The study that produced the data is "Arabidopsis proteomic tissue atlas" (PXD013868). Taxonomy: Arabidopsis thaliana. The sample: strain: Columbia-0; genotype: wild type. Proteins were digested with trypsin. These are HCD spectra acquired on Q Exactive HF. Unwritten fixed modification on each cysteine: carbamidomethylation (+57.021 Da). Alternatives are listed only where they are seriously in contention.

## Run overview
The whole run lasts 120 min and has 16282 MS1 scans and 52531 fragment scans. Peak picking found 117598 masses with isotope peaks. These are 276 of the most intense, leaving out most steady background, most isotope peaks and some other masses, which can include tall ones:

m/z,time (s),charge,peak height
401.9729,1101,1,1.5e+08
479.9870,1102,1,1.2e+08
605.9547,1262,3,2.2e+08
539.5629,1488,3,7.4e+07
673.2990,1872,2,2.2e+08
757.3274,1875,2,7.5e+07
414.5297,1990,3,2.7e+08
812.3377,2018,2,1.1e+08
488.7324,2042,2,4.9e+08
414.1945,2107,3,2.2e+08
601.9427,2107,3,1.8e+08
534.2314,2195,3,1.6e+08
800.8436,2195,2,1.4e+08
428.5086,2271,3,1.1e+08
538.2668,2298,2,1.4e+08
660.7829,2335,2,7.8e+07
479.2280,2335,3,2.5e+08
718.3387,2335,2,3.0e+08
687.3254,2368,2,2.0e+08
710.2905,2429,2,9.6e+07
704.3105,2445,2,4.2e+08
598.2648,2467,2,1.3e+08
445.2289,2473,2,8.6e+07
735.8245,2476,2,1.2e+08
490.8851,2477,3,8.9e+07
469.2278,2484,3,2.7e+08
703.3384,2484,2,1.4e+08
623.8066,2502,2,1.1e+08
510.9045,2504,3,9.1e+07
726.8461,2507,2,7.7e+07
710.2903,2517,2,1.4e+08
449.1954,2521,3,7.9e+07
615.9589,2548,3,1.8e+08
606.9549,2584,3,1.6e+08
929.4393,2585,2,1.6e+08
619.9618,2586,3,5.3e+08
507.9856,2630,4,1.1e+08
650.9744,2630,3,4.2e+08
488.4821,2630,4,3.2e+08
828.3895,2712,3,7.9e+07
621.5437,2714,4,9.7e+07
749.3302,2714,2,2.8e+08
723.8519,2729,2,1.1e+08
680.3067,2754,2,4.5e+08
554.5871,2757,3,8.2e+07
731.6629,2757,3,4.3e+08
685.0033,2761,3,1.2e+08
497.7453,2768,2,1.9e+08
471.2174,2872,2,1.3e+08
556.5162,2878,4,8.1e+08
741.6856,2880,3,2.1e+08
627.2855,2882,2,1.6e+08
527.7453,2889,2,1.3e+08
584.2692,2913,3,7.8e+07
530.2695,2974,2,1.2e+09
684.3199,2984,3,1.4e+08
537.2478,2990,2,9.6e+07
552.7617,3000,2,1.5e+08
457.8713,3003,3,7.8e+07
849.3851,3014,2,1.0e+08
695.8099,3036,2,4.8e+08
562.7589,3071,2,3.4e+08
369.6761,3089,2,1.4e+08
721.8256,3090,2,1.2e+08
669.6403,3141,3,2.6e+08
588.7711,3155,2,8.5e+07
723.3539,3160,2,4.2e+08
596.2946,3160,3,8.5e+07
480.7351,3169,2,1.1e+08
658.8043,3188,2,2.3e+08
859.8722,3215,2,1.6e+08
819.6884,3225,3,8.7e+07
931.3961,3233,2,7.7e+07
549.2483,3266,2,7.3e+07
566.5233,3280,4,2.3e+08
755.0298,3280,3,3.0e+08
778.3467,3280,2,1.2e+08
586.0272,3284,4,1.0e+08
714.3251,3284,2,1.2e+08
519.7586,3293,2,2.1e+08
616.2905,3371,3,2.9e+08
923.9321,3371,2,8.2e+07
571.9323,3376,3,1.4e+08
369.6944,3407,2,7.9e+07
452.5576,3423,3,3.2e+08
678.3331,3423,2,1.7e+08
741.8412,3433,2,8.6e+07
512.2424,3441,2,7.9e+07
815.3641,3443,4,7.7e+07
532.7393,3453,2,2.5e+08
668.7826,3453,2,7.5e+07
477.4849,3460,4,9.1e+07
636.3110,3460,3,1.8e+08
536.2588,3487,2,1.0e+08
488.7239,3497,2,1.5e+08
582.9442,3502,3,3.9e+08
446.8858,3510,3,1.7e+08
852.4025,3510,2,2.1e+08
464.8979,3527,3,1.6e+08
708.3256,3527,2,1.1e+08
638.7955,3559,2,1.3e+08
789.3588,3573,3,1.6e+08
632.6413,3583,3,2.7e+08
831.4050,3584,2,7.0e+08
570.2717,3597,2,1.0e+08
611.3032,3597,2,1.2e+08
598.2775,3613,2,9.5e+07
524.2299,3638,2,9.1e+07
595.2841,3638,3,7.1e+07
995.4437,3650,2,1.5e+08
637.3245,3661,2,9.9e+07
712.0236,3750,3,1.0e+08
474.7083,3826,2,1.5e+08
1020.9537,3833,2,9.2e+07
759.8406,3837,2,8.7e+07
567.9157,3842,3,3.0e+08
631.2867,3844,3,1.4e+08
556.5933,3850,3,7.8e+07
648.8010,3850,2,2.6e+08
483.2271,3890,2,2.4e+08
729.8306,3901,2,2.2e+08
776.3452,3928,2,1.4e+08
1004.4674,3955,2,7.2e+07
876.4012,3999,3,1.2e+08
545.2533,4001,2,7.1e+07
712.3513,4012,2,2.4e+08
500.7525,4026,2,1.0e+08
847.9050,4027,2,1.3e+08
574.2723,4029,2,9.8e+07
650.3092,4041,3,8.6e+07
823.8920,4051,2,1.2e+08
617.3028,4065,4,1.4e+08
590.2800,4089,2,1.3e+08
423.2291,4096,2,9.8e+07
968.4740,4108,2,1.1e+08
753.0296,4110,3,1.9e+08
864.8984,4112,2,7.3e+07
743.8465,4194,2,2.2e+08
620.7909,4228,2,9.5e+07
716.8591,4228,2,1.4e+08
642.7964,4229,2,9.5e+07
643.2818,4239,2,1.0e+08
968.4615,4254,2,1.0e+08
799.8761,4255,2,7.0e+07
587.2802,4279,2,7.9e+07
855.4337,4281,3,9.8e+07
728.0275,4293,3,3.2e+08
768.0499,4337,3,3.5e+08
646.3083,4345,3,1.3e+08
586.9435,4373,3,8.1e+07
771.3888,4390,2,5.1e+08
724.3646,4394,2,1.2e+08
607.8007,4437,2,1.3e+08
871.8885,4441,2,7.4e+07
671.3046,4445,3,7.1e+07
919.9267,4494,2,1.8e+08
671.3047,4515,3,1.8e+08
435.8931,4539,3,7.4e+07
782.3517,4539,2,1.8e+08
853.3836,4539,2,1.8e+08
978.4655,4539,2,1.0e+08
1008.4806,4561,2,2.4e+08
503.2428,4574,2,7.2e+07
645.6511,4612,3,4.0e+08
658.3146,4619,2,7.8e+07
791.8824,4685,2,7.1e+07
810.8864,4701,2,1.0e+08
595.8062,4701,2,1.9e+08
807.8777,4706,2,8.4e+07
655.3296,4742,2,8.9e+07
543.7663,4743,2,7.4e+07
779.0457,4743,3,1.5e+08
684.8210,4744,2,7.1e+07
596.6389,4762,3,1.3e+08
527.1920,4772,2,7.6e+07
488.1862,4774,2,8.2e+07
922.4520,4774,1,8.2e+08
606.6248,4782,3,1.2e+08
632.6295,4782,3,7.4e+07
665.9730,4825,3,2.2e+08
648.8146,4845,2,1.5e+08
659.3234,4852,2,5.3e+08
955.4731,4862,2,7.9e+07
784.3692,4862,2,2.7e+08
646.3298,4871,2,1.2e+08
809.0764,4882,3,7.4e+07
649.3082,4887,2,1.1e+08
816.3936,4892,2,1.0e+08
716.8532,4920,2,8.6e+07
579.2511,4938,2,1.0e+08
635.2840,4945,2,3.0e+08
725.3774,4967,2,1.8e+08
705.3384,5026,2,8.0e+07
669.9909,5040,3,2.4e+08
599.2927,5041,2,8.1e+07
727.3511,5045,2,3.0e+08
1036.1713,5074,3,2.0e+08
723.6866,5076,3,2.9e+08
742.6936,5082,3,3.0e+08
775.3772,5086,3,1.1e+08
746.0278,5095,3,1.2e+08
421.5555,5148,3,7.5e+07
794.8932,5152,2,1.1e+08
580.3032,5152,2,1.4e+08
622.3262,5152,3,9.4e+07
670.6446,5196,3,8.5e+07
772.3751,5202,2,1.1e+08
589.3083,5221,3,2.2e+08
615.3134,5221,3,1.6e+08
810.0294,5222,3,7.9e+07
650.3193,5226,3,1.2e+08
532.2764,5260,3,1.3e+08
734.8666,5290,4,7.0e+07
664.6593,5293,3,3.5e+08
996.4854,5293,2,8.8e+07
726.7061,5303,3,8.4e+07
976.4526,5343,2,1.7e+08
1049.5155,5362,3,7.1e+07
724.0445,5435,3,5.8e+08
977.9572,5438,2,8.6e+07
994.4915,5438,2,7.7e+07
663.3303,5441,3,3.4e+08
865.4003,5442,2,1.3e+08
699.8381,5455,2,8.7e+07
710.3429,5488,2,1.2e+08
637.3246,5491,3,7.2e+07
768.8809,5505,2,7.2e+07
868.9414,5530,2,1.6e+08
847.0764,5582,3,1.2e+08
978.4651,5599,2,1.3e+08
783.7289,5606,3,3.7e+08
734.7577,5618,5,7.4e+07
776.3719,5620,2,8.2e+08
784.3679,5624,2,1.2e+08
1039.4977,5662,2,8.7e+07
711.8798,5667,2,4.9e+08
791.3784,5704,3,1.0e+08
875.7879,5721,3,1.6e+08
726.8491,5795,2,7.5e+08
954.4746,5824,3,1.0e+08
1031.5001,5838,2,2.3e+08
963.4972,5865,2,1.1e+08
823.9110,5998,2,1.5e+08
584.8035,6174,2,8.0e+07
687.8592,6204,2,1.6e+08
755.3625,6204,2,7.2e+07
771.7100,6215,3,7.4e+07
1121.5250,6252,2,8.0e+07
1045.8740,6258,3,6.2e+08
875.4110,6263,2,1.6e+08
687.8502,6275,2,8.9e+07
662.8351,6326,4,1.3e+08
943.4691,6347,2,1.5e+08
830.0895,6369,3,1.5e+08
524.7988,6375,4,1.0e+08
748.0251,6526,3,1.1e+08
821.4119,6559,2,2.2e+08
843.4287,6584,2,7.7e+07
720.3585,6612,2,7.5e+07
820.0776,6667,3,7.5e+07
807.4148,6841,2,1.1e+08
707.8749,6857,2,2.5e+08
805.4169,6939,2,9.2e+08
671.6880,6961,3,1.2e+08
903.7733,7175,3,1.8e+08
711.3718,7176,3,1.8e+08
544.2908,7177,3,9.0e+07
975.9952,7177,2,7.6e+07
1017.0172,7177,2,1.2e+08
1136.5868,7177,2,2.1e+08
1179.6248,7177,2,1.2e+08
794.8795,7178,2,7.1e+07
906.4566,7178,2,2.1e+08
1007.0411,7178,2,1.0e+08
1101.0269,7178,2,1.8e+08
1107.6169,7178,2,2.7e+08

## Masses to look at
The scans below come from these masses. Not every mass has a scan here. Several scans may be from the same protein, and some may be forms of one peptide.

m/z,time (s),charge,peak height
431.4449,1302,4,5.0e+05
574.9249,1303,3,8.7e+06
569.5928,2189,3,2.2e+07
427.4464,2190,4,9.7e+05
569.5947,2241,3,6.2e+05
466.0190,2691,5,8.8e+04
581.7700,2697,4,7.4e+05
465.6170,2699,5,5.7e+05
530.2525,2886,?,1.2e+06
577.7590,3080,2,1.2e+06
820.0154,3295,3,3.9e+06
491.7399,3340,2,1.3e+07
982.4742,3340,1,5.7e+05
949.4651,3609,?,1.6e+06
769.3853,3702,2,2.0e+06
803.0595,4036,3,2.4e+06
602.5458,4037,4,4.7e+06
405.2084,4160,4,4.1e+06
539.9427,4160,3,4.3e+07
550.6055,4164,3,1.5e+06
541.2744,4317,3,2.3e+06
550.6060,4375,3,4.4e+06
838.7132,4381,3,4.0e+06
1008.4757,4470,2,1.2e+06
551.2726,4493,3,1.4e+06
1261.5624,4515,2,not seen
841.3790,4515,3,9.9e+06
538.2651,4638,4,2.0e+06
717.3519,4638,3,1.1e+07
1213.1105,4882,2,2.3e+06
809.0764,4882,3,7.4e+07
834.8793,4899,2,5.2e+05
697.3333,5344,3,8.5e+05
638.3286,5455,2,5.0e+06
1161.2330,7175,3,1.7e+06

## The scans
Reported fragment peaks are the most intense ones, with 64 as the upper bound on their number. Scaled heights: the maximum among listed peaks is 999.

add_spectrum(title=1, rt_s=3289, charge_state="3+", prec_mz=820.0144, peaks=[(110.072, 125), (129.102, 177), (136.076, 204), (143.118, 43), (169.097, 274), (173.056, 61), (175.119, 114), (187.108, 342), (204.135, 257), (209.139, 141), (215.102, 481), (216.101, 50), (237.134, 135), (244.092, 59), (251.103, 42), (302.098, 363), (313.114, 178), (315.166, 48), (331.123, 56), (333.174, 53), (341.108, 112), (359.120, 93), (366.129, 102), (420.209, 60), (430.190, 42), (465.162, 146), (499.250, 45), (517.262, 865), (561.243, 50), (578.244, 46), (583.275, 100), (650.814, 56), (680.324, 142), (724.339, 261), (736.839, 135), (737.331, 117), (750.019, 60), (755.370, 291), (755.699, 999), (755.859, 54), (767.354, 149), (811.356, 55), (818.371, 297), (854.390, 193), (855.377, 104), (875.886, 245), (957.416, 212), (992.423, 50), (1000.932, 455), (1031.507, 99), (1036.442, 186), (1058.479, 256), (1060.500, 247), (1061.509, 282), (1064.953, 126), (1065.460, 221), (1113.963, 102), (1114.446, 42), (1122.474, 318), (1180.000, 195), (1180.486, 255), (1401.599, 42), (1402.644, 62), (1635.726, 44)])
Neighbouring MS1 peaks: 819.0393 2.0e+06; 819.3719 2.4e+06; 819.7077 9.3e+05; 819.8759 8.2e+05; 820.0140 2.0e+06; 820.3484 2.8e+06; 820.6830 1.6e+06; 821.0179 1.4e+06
Call: VDN(+0.98)GASYDYGDNKGFSSYPSEGK (98%)
Peaks accounted for: 129.102 = y1-18 | 136.076 = imm(Y) | 173.056 = int N(+0.98)G | 187.108 = a2 | 204.135 = y2 | 215.102 = b2 | 244.092 = int N(+0.98)GA | 251.103 = int SY | 315.166 = y3-18 | 331.123 = int N(+0.98)GAS | 333.174 = y3 | 359.120 = int DN(+0.98)GA | 366.129 = int SYD | 420.209 = y4 | 499.250 = y5-18 | 517.262 = y5 | 650.814 = y12^2 | 680.324 = y6 | 736.839 = y14^2 | 767.354 = y7 | 818.371 = y15^2 | 854.390 = y8 | 875.886 = y16^2 | 957.416 = y17^2 | 992.423 = y18-17^2 | 1000.932 = y18^2 | 1036.442 = y19^2 | 1058.479 = y10 | 1064.953 = y20^2 | 1065.460 = y20^2 M+1 | 1113.963 = y21-17^2 | 1122.474 = y21^2 | 1180.000 = y22^2 | 1635.726 = y15

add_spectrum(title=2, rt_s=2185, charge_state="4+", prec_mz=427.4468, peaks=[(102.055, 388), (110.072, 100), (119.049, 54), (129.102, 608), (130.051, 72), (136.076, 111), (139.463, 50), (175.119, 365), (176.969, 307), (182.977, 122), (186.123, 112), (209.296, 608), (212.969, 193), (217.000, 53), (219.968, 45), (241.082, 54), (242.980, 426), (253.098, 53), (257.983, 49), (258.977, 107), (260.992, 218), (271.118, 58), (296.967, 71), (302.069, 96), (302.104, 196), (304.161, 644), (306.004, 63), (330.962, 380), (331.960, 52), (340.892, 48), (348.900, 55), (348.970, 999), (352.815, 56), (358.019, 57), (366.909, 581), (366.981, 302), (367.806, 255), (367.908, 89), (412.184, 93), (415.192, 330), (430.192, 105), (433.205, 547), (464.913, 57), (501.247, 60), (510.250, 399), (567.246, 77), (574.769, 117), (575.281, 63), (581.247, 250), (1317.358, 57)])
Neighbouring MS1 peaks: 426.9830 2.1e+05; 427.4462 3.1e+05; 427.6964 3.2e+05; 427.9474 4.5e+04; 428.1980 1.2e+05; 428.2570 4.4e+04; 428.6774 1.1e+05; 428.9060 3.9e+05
Call: GKDEEEMRGEIEER (99%)
Peaks accounted for: 102.055 = imm(E) | 175.119 = y1 | 186.123 = b2 | 271.118 = b5-18^2 | 304.161 = y2 | 412.184 = b4-18 | 415.192 = y3-18 | 430.192 = b4 | 433.205 = y3 | 501.247 = y8-18^2 | 510.250 = y8^2 | 574.769 = y9^2 | 581.247 = b10^2

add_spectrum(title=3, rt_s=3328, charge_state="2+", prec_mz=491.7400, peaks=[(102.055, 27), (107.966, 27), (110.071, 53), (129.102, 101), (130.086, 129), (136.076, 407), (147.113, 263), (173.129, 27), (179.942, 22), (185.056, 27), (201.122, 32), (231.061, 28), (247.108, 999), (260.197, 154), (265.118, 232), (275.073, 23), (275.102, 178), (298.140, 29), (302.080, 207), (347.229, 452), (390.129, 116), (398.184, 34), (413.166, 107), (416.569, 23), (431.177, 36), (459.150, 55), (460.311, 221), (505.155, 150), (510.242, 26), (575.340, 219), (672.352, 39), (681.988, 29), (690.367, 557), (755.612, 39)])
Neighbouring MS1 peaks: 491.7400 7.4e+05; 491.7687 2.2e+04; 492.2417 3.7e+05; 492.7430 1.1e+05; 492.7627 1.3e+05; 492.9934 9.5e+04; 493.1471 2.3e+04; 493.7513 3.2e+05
Call: EYDDLSLK (99%)
Peaks accounted for: 102.055 = a1 | 129.102 = y1-18 | 130.086 = y1-17 | 136.076 = imm(Y) | 147.113 = y1 | 173.129 = int LS-28 | 201.122 = int LS | 231.061 = int DD | 260.197 = y2 | 265.118 = a2 | 275.102 = b2-18 | 347.229 = y3 | 390.129 = b3-18 | 431.177 = int DDLS | 460.311 = y4 | 505.155 = b4-18 | 575.340 = y5 | 672.352 = y6-18 | 690.367 = y6

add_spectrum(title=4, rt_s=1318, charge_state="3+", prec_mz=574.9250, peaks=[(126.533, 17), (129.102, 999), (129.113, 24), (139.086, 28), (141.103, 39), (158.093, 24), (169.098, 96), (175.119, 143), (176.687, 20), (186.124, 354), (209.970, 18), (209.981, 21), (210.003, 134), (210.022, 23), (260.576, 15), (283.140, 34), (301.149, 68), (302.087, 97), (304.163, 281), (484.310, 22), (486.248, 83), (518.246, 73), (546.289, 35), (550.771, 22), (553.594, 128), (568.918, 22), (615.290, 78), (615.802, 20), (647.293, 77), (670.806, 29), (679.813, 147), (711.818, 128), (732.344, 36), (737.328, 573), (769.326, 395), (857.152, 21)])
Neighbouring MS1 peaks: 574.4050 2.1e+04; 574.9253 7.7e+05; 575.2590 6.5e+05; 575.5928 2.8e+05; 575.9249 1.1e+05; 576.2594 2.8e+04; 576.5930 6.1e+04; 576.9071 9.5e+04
Relative to scan 2, the neutral mass is about 16.00 Da heavier. The peaks in common include scan 2's b2, y1 and y2. Shifted by that mass, divided by the ion's charge: that scan's y8^2 to 518.246.
Call: GKDEEEM(+15.99)RGEIEER (99%)
Peaks accounted for: 129.113 = imm(R) | 158.093 = y1-17 | 169.098 = b2-17 | 175.119 = y1 | 186.124 = b2 | 283.140 = b3-18 | 301.149 = b3 | 304.163 = y2 | 486.248 = y8-64^2 | 518.246 = y8^2 | 546.289 = y4 | 553.594 = precursor-64^3 | 568.918 = precursor-18^3 | 615.290 = y10-64^2 | 647.293 = y10^2 | 679.813 = y11-64^2 | 711.818 = y11^2 | 732.344 = y6 | 737.328 = y12-64^2 | 769.326 = y12^2

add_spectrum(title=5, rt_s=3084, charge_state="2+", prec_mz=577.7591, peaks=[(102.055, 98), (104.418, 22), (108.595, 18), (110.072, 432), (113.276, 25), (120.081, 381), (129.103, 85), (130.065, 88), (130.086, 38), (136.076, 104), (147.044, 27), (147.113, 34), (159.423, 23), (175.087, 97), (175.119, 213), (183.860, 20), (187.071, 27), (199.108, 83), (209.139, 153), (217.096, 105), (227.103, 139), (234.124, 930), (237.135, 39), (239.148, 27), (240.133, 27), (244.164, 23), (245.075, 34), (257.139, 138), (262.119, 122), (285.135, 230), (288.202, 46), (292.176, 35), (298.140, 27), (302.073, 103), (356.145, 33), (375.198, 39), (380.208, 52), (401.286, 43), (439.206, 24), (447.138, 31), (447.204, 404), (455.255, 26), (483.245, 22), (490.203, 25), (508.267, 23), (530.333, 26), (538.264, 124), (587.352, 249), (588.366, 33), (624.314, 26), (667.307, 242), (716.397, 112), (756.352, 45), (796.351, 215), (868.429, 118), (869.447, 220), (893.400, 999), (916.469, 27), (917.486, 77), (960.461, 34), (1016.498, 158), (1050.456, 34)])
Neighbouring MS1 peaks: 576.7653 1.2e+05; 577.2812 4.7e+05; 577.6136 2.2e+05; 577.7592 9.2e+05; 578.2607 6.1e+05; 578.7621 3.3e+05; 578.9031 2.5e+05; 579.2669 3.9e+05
Call: NFPEEYAER (99%)
Peaks accounted for: 102.055 = imm(E) | 120.081 = imm(F) | 136.076 = imm(Y) | 175.119 = y1 | 199.108 = int PE-28 | 227.103 = int PE | 234.124 = a2 | 262.119 = b2 | 356.145 = int PEE | 375.198 = y3 | 447.204 = y7^2 | 538.264 = y4 | 667.307 = y5 | 796.351 = y6 | 893.400 = y7

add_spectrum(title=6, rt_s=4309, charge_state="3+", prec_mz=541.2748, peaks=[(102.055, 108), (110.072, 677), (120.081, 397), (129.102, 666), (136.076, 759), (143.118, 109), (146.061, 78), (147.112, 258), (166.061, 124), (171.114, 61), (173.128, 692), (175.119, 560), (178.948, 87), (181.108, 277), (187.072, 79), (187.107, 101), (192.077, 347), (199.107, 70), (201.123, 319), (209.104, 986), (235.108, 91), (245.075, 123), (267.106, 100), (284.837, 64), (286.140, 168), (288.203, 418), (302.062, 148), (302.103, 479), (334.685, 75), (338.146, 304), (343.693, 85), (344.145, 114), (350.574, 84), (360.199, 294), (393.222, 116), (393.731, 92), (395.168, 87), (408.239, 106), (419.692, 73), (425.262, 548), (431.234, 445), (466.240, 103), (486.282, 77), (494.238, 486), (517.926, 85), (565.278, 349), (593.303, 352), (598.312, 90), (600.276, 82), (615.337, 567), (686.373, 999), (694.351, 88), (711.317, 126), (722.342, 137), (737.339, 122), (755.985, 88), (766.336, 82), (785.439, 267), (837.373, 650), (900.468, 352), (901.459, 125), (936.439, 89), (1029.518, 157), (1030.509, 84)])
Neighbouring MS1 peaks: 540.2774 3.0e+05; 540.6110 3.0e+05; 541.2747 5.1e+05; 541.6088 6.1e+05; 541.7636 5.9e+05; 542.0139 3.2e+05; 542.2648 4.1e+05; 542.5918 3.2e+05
Call: AHEGVVEDVAW(+3.99)HLR (90%)
Peaks accounted for: 102.055 = imm(E) | 110.072 = imm(H) | 143.118 = int VA-28 | 171.114 = int VA | 175.119 = y1 | 181.108 = a2 | 187.072 = int EG | 209.104 = b2 | 245.075 = int ED | 267.106 = int HE | 286.140 = int EGV | 288.203 = y2 | 338.146 = b3 | 343.693 = y5^2 | 344.145 = int VED | 393.222 = y6^2 | 395.168 = b4 | 408.239 = y3-17 | 425.262 = y3 | 466.240 = a5 | 494.238 = b5 | 593.303 = b6 | 598.312 = y4-17 | 615.337 = y4 | 686.373 = y5 | 694.351 = a7 | 722.342 = b7 | 785.439 = y6 | 837.373 = b8 | 900.468 = y7 | 936.439 = b9 | 1029.518 = y8

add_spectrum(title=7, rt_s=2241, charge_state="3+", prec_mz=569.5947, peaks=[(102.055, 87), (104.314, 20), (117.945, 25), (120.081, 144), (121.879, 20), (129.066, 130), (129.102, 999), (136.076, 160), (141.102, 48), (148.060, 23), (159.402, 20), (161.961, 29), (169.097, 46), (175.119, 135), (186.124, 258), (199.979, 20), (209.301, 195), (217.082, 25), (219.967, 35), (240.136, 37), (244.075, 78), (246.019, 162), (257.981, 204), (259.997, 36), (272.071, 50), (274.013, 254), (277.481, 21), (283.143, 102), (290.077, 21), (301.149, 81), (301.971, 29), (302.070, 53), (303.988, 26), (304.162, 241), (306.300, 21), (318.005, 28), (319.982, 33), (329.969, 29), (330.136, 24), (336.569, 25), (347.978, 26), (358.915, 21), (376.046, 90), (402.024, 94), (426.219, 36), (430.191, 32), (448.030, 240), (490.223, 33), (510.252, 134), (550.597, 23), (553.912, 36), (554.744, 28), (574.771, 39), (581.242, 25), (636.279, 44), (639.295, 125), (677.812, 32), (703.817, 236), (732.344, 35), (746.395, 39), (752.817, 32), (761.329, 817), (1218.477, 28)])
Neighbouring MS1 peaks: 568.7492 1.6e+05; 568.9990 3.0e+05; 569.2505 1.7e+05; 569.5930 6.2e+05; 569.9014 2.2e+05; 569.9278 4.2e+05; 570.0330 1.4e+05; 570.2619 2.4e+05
Same neutral mass as scan 2, in a different charge state. Recurring here: that scan's b2, b4, b10^2, y1, y2, y8^2 and y9^2.
Call: GKDEEEMRGEIEER (99%)
Peaks accounted for: 102.055 = imm(E) | 169.097 = b2-17 | 175.119 = y1 | 186.124 = b2 | 283.143 = b3-18 | 301.149 = b3 | 304.162 = y2 | 430.191 = b4 | 510.252 = y8^2 | 574.771 = y9^2 | 581.242 = b10^2 | 639.295 = y10^2 | 703.817 = y11^2 | 732.344 = y6 | 752.817 = y12-17^2 | 761.329 = y12^2

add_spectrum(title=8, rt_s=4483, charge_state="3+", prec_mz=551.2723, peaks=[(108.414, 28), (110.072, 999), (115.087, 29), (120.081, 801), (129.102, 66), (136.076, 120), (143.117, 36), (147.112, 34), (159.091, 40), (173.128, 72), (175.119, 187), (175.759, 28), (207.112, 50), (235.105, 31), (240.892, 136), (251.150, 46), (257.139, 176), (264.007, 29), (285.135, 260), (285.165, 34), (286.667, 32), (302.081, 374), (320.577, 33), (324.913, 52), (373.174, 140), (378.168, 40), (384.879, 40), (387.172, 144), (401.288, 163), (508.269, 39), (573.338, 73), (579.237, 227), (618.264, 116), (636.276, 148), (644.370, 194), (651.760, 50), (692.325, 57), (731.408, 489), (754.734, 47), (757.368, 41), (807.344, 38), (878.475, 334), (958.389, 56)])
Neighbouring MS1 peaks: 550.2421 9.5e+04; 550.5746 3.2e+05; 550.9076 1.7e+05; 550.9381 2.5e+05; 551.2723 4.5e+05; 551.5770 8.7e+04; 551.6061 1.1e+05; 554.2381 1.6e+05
Call: HFSYTHFSAGDLLR with an M+1 precursor (99%)
Peaks accounted for: 110.072 = imm(H) | 120.081 = imm(F) | 136.076 = imm(Y) | 175.119 = y1 | 207.112 = int FS-28 | 235.105 = int FS | 257.139 = a2 | 285.135 = b2 | 378.168 = b6-18^2 | 387.172 = b6^2 | 401.288 = y3 | 508.269 = y9^2 | 573.338 = y5 | 618.264 = b5-18 | 636.276 = b5 | 644.370 = y6 | 731.408 = y7 | 757.368 = y13^2 | 878.475 = y8

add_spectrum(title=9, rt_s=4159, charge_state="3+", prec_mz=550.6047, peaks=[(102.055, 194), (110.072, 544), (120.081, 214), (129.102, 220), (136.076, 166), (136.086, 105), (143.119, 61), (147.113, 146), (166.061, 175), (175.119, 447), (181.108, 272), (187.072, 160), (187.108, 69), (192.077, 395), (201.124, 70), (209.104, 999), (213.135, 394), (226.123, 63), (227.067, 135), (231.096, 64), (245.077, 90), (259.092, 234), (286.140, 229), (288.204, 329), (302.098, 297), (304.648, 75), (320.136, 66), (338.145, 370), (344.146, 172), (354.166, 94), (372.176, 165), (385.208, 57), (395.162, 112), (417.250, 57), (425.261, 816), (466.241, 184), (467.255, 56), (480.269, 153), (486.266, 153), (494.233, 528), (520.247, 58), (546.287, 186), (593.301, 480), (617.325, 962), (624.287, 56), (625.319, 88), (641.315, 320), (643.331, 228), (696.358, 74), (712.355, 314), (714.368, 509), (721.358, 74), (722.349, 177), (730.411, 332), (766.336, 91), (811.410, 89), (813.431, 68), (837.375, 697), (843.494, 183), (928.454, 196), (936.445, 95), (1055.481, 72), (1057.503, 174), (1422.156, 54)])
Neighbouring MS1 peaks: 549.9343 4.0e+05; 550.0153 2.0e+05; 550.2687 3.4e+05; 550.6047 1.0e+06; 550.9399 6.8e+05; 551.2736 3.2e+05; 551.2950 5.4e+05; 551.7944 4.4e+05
Against scan 6, the neutral mass is about 27.99 Da heavier. The peaks in common include that scan's b5, b6, b7, b8, b9, y1, y2 and y3. Shifted by that mass: scan 6's y4 to 643.331, y5 to 714.368, y6 to 813.431, y7 to 928.454, y8 to 1057.503.
Call: AHEGVVEDVAW(+31.99)HLR (90%)
Peaks accounted for: 102.055 = imm(E) | 110.072 = imm(H) | 175.119 = y1 | 181.108 = a2 | 187.072 = int EG | 209.104 = b2 | 213.135 = y3^2 | 227.067 = int ED-18 | 245.077 = int ED | 286.140 = int EGV | 288.204 = y2 | 320.136 = b3-18 | 338.145 = b3 | 344.146 = int VED | 385.208 = int EGVV | 395.162 = b4 | 425.261 = y3 | 466.241 = a5 | 494.233 = b5 | 520.247 = y8-18^2 | 593.301 = b6 | 625.319 = y4-18 | 643.331 = y4 | 712.355 = y12-18^2 | 714.368 = y5 | 721.358 = y12^2 | 722.349 = b7 | 813.431 = y6 | 837.375 = b8 | 928.454 = y7 | 936.445 = b9 | 1057.503 = y8

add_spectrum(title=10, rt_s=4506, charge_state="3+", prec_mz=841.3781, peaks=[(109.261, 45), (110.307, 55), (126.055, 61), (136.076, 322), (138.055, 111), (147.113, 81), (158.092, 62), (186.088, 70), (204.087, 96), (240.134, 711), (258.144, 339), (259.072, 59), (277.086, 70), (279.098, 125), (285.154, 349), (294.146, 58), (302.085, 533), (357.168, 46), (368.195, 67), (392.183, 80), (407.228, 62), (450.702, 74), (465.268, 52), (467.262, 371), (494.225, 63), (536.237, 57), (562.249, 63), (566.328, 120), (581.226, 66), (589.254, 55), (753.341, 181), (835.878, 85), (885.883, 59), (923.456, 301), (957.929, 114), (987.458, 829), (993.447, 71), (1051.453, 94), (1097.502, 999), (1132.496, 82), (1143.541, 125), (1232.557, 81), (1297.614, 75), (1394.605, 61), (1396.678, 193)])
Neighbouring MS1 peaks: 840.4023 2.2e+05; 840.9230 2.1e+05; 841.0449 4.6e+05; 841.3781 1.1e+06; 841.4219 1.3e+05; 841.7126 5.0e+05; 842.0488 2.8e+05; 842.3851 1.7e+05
Call: GSIYDAGSTFESYGVPHGSSDLM(+15.99)K with an M+1 precursor (90%)
Peaks accounted for: 136.076 = imm(Y) | 147.113 = y1 | 240.134 = b3-18 | 258.144 = b3 | 279.098 = int YD | 294.146 = y2 | 392.183 = int IYD | 407.228 = y3 | 494.225 = y9^2 | 536.237 = b5 | 581.226 = int PHGSSD | 589.254 = b6-18 | 753.341 = y7 | 923.456 = y9-64 | 957.929 = y18^2 | 987.458 = y9 | 993.447 = y19^2 | 1132.496 = y21^2 | 1143.541 = y11 | 1232.557 = y23^2

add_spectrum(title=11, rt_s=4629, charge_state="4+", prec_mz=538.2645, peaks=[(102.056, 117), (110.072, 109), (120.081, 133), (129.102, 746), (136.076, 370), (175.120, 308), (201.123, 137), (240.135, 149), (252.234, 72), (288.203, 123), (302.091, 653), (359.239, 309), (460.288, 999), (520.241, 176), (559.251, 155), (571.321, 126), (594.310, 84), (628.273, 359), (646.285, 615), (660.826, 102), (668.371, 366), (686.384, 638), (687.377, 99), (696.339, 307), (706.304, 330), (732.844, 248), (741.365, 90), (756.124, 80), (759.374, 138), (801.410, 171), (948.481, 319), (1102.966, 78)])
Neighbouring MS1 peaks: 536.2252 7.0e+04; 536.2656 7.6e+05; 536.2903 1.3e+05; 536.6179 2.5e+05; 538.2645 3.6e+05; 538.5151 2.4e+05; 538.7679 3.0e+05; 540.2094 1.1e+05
Call: KWEDSIADEKFDPETALR (99%)
Peaks accounted for: 102.056 = imm(E) | 120.081 = imm(F) | 175.120 = y1 | 201.123 = int SI | 288.203 = y2 | 359.239 = y3 | 460.288 = y4 | 520.241 = int DEKF | 559.251 = b4 | 571.321 = y5-18 | 594.310 = y10-18^2 | 628.273 = b5-18 | 646.285 = b5 | 660.826 = y11^2 | 668.371 = y6-18 | 686.384 = y6 | 696.339 = y12^2 | 732.844 = b12^2 | 741.365 = b6-18 | 759.374 = b6 | 801.410 = y7 | 948.481 = y8

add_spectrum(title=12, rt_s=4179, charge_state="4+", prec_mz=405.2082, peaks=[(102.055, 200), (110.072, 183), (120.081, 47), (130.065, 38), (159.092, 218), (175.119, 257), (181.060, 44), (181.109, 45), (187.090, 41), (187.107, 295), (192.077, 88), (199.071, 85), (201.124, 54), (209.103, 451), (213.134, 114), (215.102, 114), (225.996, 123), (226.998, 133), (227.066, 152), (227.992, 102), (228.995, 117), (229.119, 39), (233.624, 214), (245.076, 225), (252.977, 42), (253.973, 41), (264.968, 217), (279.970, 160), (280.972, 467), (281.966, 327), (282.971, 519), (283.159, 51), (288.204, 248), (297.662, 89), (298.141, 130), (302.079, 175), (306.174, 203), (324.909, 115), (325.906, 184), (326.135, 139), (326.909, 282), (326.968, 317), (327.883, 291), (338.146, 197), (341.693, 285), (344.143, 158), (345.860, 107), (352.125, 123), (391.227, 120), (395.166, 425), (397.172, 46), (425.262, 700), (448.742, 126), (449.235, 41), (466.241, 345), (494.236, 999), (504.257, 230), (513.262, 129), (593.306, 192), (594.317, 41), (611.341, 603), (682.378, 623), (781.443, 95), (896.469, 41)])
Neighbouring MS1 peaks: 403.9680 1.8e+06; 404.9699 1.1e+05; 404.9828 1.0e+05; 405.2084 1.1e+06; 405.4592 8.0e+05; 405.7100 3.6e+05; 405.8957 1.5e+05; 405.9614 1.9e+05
Relative to scan 6, this peptide measures about 4.00 Da lighter. The peaks in common include that scan's b2, b3, b4, b5, b6, y1, y2 and y3. Shifted by that mass, divided by the ion's charge: that scan's y4 to 611.341, y5 to 682.378, y5^2 to 341.693, y6 to 781.443, y6^2 to 391.227.
Call: AHEGVVEDVAWHLR (99%)
Peaks accounted for: 102.055 = imm(E) | 110.072 = imm(H) | 159.092 = imm(W) | 175.119 = y1 | 181.109 = a2 | 187.107 = int DV-28 | 201.124 = int VE-28 | 209.103 = b2 | 213.134 = y3^2 | 215.102 = int DV | 227.066 = int ED-18 | 229.119 = int VE | 245.076 = int ED | 288.204 = y2 | 297.662 = y4-17^2 | 306.174 = y4^2 | 326.135 = int VED-18 | 338.146 = b3 | 341.693 = y5^2 | 344.143 = int VED | 391.227 = y6^2 | 395.166 = b4 | 425.262 = y3 | 448.742 = y7^2 | 466.241 = a5 | 494.236 = b5 | 504.257 = y8-18^2 | 513.262 = y8^2 | 593.306 = b6 | 594.317 = y4-17 | 611.341 = y4 | 682.378 = y5 | 781.443 = y6 | 896.469 = y7

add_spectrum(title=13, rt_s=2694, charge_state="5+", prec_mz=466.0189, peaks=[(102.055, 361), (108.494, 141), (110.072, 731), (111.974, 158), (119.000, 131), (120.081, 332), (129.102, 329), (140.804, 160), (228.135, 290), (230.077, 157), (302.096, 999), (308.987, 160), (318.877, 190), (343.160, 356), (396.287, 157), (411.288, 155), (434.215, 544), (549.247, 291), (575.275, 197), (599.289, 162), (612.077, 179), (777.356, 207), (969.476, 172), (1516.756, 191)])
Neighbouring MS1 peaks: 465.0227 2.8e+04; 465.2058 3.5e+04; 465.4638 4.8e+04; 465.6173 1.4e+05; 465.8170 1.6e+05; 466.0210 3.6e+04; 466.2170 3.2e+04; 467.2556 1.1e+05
Call: LNDEEGSDTAHHKIDIDQMR with an M+2 precursor (90%)
Peaks accounted for: 102.055 = imm(E) | 110.072 = imm(H) | 228.135 = b2 | 343.160 = b3 | 434.215 = y3 | 549.247 = y4 | 575.275 = y15^3 | 777.356 = y6

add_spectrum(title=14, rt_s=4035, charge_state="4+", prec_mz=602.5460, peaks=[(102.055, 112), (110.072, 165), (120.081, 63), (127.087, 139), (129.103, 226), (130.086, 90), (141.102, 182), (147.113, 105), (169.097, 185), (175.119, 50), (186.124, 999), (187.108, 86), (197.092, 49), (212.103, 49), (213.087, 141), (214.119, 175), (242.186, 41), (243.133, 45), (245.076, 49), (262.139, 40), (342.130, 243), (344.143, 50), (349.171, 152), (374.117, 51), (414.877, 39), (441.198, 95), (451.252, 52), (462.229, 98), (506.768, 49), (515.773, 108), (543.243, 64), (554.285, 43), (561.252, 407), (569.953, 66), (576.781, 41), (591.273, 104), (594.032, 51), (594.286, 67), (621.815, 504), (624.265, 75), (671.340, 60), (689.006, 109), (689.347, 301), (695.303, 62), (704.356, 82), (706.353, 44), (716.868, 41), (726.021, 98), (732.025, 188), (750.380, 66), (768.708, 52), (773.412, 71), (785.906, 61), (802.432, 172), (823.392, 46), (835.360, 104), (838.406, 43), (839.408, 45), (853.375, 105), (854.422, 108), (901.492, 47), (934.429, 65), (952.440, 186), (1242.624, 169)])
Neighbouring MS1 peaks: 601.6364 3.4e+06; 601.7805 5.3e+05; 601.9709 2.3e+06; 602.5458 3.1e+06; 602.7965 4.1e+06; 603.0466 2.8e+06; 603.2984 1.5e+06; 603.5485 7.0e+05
Call: NVEDELHASAVPDEVIKPDSDK (99%)
Peaks accounted for: 102.055 = imm(E) | 110.072 = imm(H) | 129.103 = y1-18 | 130.086 = y1-17 | 147.113 = y1 | 186.124 = a2 | 197.092 = b2-17 | 213.087 = int PD | 214.119 = b2 | 242.186 = int IK | 243.133 = int EL | 245.076 = int ED | 262.139 = y2 | 342.130 = int PDE | 344.143 = int VED | 349.171 = y3 | 374.117 = int EDE | 414.877 = y11^3 | 441.198 = int VPDE | 451.252 = y8^2 | 506.768 = y9-18^2 | 515.773 = y9^2 | 543.243 = y5-18 | 554.285 = int PDEVI | 561.252 = y5 | 569.953 = y16^3 | 621.815 = y11^2 | 671.340 = y12^2 | 689.006 = y19^3 | 689.347 = y6 | 732.025 = y20^3 | 750.380 = y14^2 | 785.906 = y15^2 | 802.432 = y7 | 854.422 = y16^2 | 901.492 = y8 | 1242.624 = y11

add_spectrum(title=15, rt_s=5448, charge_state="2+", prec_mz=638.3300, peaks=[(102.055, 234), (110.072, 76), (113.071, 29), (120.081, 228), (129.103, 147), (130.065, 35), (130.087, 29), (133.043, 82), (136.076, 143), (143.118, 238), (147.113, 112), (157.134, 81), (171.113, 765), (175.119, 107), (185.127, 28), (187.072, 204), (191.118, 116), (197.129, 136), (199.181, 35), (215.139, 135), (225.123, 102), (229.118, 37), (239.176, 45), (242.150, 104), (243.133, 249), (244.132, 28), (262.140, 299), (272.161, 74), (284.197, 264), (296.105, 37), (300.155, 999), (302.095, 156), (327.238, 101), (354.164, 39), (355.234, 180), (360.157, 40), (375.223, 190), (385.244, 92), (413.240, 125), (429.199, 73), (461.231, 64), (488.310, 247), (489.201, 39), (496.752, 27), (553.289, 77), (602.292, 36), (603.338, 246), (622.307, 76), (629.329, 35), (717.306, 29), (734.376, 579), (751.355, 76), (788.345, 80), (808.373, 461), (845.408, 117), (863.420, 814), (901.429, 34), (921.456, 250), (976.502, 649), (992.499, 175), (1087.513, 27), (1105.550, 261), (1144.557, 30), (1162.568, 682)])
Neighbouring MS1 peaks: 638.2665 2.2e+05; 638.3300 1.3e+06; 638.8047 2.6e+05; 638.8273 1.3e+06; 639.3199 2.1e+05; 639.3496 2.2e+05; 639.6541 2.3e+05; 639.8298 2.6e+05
Call: LGELEMDLLDK (99%)
Peaks accounted for: 102.055 = imm(E) | 129.103 = y1-18 | 130.087 = y1-17 | 143.118 = a2 | 147.113 = y1 | 171.113 = b2 | 187.072 = int GE | 215.139 = int EL-28 | 225.123 = int EL-18 | 229.118 = int DL | 243.133 = int EL | 244.132 = y2-18 | 262.140 = y2 | 272.161 = a3 | 300.155 = b3 | 360.157 = int MDL | 375.223 = y3 | 385.244 = a4 | 413.240 = b4 | 429.199 = int GELE | 488.310 = y4 | 489.201 = int LEMD | 603.338 = y5 | 629.329 = precursor-18^2 | 734.376 = y6 | 788.345 = b7 | 845.408 = y7-18 | 863.420 = y7 | 901.429 = b8 | 976.502 = y8 | 1105.550 = y9 | 1144.557 = y10-18 | 1162.568 = y10
Looks chimeric with: GLLALGEYFHR (2+, m/z 638.35): 175.119 = y1 | 284.197 = b3 | 355.234 = b4 | 622.307 = y4 | 751.355 = y5 | 808.373 = y6 | 921.456 = y7 | 992.499 = y8

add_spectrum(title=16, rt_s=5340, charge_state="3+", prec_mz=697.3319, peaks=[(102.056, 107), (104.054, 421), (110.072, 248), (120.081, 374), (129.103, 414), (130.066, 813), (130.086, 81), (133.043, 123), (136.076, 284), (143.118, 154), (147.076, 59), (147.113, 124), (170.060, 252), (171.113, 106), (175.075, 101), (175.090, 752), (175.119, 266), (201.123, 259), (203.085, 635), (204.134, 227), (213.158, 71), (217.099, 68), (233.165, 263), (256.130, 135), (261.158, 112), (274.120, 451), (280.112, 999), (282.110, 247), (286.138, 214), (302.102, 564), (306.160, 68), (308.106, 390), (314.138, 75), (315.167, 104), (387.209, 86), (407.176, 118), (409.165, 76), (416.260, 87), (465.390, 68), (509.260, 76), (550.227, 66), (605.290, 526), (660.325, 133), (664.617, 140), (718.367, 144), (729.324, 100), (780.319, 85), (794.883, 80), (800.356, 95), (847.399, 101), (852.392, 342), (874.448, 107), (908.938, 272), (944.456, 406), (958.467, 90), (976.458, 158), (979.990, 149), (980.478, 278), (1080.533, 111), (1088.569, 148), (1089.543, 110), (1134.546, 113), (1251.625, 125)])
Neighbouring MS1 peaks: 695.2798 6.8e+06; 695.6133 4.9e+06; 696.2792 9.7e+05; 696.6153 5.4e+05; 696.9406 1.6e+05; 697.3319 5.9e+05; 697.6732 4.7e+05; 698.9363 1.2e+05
Call: MAALDAEHYLQEIGSQEGK (99%)
Peaks accounted for: 102.056 = imm(E) | 104.054 = imm(M) | 110.072 = imm(H) | 129.103 = y1-18 | 130.086 = y1-17 | 136.076 = imm(Y) | 143.118 = int IG-28 | 147.113 = y1 | 171.113 = int IG | 175.090 = a2 | 203.085 = b2 | 204.134 = y2 | 274.120 = b3 | 315.167 = y3-18 | 387.209 = b4 | 605.290 = y6 | 718.367 = y7 | 794.883 = y14^2 | 847.399 = y8 | 852.392 = y15^2 | 908.938 = y16^2 | 944.456 = y17^2 | 979.990 = y18^2 | 1088.569 = y10 | 1251.625 = y11

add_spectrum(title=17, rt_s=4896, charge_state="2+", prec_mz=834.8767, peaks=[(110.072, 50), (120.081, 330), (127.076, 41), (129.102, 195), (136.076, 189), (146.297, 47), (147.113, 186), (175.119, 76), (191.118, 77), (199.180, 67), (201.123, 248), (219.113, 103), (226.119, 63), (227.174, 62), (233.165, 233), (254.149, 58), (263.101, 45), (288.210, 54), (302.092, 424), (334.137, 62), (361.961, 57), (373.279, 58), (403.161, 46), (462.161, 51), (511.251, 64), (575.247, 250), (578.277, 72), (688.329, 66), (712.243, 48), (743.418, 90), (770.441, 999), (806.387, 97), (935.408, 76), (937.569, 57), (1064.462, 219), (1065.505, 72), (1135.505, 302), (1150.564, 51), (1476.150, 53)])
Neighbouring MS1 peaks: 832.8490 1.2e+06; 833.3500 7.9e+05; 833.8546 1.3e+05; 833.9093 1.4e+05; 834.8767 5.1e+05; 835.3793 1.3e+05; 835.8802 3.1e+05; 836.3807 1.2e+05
Call: AFDSLAEEDLTNGMR (99%)
Peaks accounted for: 120.081 = imm(F) | 175.119 = y1 | 191.118 = a2 | 219.113 = b2 | 334.137 = b3 | 403.161 = b4-18 | 578.277 = y5 | 806.387 = y7 | 935.408 = y8 | 1064.462 = y9 | 1135.505 = y10

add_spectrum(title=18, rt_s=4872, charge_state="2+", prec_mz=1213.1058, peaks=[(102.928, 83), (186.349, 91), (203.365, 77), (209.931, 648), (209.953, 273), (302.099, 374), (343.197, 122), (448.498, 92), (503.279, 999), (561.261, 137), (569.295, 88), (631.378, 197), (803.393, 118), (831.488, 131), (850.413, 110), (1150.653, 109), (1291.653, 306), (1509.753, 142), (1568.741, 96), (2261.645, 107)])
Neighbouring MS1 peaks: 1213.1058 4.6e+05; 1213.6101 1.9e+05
Call: FLDGQLELDEDGYVVTKPGTTK (90%)
Peaks accounted for: 302.099 = int EDG | 503.279 = y5 | 561.261 = b5 | 631.378 = y6 | 803.393 = b7 | 831.488 = y8 | 1150.653 = y11 | 1509.753 = y14

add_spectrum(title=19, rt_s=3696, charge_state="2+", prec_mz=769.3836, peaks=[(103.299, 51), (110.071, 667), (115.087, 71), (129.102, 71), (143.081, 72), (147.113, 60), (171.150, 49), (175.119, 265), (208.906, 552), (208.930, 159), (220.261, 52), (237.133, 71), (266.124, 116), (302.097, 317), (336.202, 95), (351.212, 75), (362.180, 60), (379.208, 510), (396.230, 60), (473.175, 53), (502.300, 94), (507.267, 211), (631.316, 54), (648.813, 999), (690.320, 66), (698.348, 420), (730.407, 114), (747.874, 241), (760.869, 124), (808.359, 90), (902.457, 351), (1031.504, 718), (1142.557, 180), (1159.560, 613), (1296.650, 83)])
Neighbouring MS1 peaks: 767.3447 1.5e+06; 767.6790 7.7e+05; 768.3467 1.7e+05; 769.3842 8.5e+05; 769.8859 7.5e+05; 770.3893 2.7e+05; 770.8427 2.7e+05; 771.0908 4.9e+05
Call: (+43.01)-VVHQEGDVEIVDR (85%)
Peaks accounted for: 110.071 = imm(H) | 115.087 = a1 | 143.081 = b1 | 175.119 = y1 | 237.133 = int VH | 266.124 = int HQ | 302.097 = int EGD | 351.212 = a3 | 379.208 = b3 | 502.300 = y4 | 507.267 = b4 | 648.813 = y11^2 | 698.348 = y12^2 | 730.407 = y6 | 760.869 = precursor-17^2 | 808.359 = b7 | 902.457 = y8 | 1031.504 = y9 | 1159.560 = y10

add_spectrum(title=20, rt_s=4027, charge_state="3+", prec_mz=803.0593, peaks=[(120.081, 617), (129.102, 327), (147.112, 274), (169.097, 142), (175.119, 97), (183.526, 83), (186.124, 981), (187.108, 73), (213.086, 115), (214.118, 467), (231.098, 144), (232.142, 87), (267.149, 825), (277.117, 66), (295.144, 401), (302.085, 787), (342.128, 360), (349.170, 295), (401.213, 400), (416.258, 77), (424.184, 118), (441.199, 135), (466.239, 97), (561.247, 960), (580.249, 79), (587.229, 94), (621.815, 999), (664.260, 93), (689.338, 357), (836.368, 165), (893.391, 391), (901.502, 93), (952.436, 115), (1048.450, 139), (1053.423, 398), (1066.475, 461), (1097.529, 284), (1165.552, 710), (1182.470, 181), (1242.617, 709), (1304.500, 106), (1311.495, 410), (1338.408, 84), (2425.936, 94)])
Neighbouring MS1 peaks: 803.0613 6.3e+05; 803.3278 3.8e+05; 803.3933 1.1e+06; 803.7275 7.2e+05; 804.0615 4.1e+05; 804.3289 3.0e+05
The same neutral mass as scan 14, at another charge and at about the same time. Shared peaks include scan 14's b2, y1, y3, y5, y6, y8, y11 and y11^2.
Call: NVEDELHASAVPDEVIKPDSDK (90%)
Peaks accounted for: 129.102 = y1-18 | 147.112 = y1 | 186.124 = a2 | 213.086 = int PD | 214.118 = b2 | 342.128 = int PDE | 349.170 = y3 | 441.199 = int VPDE | 561.247 = y5 | 587.229 = b5 | 621.815 = y11^2 | 689.338 = y6 | 901.502 = y8 | 1066.475 = b10 | 1097.529 = y20^2 | 1165.552 = b11 | 1242.617 = y11

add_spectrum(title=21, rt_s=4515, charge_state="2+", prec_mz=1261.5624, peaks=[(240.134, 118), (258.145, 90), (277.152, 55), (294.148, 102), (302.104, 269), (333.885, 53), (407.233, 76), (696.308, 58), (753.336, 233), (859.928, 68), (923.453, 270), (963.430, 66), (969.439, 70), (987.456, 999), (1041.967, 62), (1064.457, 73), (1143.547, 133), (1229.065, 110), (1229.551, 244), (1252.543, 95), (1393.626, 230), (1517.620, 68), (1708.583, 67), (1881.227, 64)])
Call: GSIYDAGSTFESYGVPHGSSDLM(+15.99)K with an M+1 precursor (90%)
Peaks accounted for: 240.134 = b3-18 | 258.145 = b3 | 277.152 = int IY | 294.148 = y2 | 407.233 = y3 | 923.453 = y9-64 | 969.439 = y9-18 | 987.456 = y9 | 1041.967 = y20-18^2 | 1143.547 = y11 | 1229.065 = precursor-64^2 | 1252.543 = precursor-17^2

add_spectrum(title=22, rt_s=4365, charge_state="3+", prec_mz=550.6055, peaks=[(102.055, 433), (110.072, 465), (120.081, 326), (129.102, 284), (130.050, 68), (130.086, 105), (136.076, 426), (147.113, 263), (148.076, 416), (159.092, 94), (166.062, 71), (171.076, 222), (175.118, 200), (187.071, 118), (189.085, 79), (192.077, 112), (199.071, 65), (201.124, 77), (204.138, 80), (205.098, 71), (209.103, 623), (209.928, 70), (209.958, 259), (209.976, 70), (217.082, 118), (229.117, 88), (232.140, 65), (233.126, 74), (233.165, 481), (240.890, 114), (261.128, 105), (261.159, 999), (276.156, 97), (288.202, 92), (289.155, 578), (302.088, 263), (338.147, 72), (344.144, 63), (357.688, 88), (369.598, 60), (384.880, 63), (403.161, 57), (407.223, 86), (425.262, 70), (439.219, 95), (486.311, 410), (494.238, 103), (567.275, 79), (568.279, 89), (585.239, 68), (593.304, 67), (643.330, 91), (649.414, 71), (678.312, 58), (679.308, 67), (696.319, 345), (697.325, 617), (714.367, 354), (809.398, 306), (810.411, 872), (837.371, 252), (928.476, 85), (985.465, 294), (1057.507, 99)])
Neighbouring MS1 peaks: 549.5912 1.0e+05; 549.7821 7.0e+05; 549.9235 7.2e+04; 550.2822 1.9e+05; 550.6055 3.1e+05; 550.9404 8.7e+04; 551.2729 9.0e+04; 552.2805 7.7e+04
The same precursor as scan 9, but 3 min later. Recurring here: scan 9's b6, b8, y1, y2, y3, y4, y5 and y8.
Call: AHEGVVEDVAW(+31.99)HLR (90%)
Peaks accounted for: 102.055 = imm(E) | 110.072 = imm(H) | 159.092 = imm(W) | 175.118 = y1 | 189.085 = b4-18^2 | 209.103 = b2 | 288.202 = y2 | 338.147 = b3 | 344.144 = int VED | 357.688 = y5^2 | 407.223 = y6^2 | 425.262 = y3 | 494.238 = b5 | 593.304 = b6 | 643.330 = y4 | 714.367 = y5 | 837.371 = b8 | 928.476 = y7 | 1057.507 = y8

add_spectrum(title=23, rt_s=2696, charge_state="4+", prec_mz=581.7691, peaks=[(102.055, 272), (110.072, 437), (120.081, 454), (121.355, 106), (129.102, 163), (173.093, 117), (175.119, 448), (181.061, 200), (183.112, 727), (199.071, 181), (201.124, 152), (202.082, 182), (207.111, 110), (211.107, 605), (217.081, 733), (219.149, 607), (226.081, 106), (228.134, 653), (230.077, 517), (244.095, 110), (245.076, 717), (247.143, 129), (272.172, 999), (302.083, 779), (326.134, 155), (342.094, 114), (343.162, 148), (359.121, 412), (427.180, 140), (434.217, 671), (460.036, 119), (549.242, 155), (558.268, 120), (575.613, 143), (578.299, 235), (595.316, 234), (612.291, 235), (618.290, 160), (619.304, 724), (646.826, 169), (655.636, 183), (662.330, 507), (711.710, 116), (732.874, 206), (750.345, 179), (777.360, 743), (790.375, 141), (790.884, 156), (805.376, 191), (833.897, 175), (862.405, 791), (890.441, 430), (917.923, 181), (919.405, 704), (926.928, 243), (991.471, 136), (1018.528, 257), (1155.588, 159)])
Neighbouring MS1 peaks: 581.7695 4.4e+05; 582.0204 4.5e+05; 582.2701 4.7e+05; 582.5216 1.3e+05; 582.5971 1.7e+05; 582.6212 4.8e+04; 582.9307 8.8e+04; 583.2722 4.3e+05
Call: LNDEEGSDTAHHKIDIDQMR (99%)
Peaks accounted for: 102.055 = imm(E) | 110.072 = imm(H) | 173.093 = int TA | 175.119 = y1 | 199.071 = int DT-18 | 202.082 = int ND-28 | 211.107 = b2-17 | 217.081 = int DT | 228.134 = b2 | 230.077 = int ND | 245.076 = int DE | 326.134 = b3-17 | 343.162 = b3 | 359.121 = int NDE | 434.217 = y3 | 549.242 = y4 | 578.299 = y9^2 | 618.290 = y16^3 | 646.826 = y10^2 | 662.330 = y5 | 732.874 = y12^2 | 777.360 = y6 | 790.375 = y13^2 | 833.897 = y14^2 | 862.405 = y15^2 | 890.441 = y7 | 917.923 = y16-18^2 | 926.928 = y16^2 | 991.471 = y17^2 | 1018.528 = y8 | 1155.588 = y9

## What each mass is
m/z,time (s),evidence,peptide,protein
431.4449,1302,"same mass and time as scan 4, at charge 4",GKDEEEM(+15.99)RGEIEER,MSI1
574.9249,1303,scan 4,GKDEEEM(+15.99)RGEIEER,MSI1
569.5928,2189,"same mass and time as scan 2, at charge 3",GKDEEEMRGEIEER,MSI1
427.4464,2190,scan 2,GKDEEEMRGEIEER,MSI1
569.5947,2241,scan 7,GKDEEEMRGEIEER,MSI1
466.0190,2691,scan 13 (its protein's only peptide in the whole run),LNDEEGSDTAHHKIDIDQMR with an M+2 precursor,PAT09 (rests on one peptide)
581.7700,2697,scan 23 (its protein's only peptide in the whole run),LNDEEGSDTAHHKIDIDQMR,PAT09 (rests on one peptide)
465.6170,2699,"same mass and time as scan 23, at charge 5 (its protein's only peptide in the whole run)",LNDEEGSDTAHHKIDIDQMR,PAT09 (rests on one peptide)
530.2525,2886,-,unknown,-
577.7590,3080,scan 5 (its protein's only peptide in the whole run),NFPEEYAER,IAP1 (rests on one peptide)
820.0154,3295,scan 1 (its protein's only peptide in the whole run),VDN(+0.98)GASYDYGDNKGFSSYPSEGK,hypothetical protein (A0A7G2EB68) (rests on one peptide)
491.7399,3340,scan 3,EYDDLSLK,RAD50
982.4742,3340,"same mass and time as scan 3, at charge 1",EYDDLSLK,RAD50
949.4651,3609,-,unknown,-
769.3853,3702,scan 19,(+43.01)-VVHQEGDVEIVDR,hypothetical protein (A0A7G2EKA0)
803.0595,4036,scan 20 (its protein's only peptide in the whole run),NVEDELHASAVPDEVIKPDSDK,Uncharacterized protein (A0A5S9X8Y3) (rests on one peptide)
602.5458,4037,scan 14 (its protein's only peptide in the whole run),NVEDELHASAVPDEVIKPDSDK,Uncharacterized protein (A0A5S9X8Y3) (rests on one peptide)
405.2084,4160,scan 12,AHEGVVEDVAWHLR,MSI1
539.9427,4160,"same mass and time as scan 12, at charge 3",AHEGVVEDVAWHLR,MSI1
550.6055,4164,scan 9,AHEGVVEDVAW(+31.99)HLR,MSI1
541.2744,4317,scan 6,AHEGVVEDVAW(+3.99)HLR,MSI1
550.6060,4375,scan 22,AHEGVVEDVAW(+31.99)HLR,MSI1
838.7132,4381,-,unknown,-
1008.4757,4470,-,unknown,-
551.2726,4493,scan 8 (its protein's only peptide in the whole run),HFSYTHFSAGDLLR with an M+1 precursor,UMP-CMP kinase (A0A178VKQ6) (rests on one peptide)
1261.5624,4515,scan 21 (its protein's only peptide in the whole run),GSIYDAGSTFESYGVPHGSSDLM(+15.99)K with an M+1 precursor,RLPH2 (rests on one peptide)
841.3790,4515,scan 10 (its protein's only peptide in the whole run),GSIYDAGSTFESYGVPHGSSDLM(+15.99)K with an M+1 precursor,RLPH2 (rests on one peptide)
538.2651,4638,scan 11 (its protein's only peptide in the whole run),KWEDSIADEKFDPETALR,MLO1 (rests on one peptide)
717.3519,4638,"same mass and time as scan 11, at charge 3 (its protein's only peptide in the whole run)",KWEDSIADEKFDPETALR,MLO1 (rests on one peptide)
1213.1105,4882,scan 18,FLDGQLELDEDGYVVTKPGTTK,NTR2
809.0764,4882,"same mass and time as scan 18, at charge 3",FLDGQLELDEDGYVVTKPGTTK,NTR2
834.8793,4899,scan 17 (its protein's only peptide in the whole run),AFDSLAEEDLTNGMR,PERK10 (rests on one peptide)
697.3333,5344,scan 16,MAALDAEHYLQEIGSQEGK,NTR2
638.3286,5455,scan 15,LGELEMDLLDK,RAD50
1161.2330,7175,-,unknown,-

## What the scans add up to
- Scans 2, 4, 6, 7, 9, 12 and 22: 2 peptides of Histone-binding protein MSI1 (MSI1, O22467). These scans cover residues 2-15 and 225-238 of its 424 residues.
- Scans 3 and 15: 2 peptides of DNA repair protein RAD50 (RAD50, Q9SL02). These scans cover residues 405-415 and 594-601 of its 1316 residues.
- Scans 16 and 18: 2 peptides of Thioredoxin reductase 2 (NTR2, Q39242). These scans cover residues 313-334 and 363-381 of its 383 residues.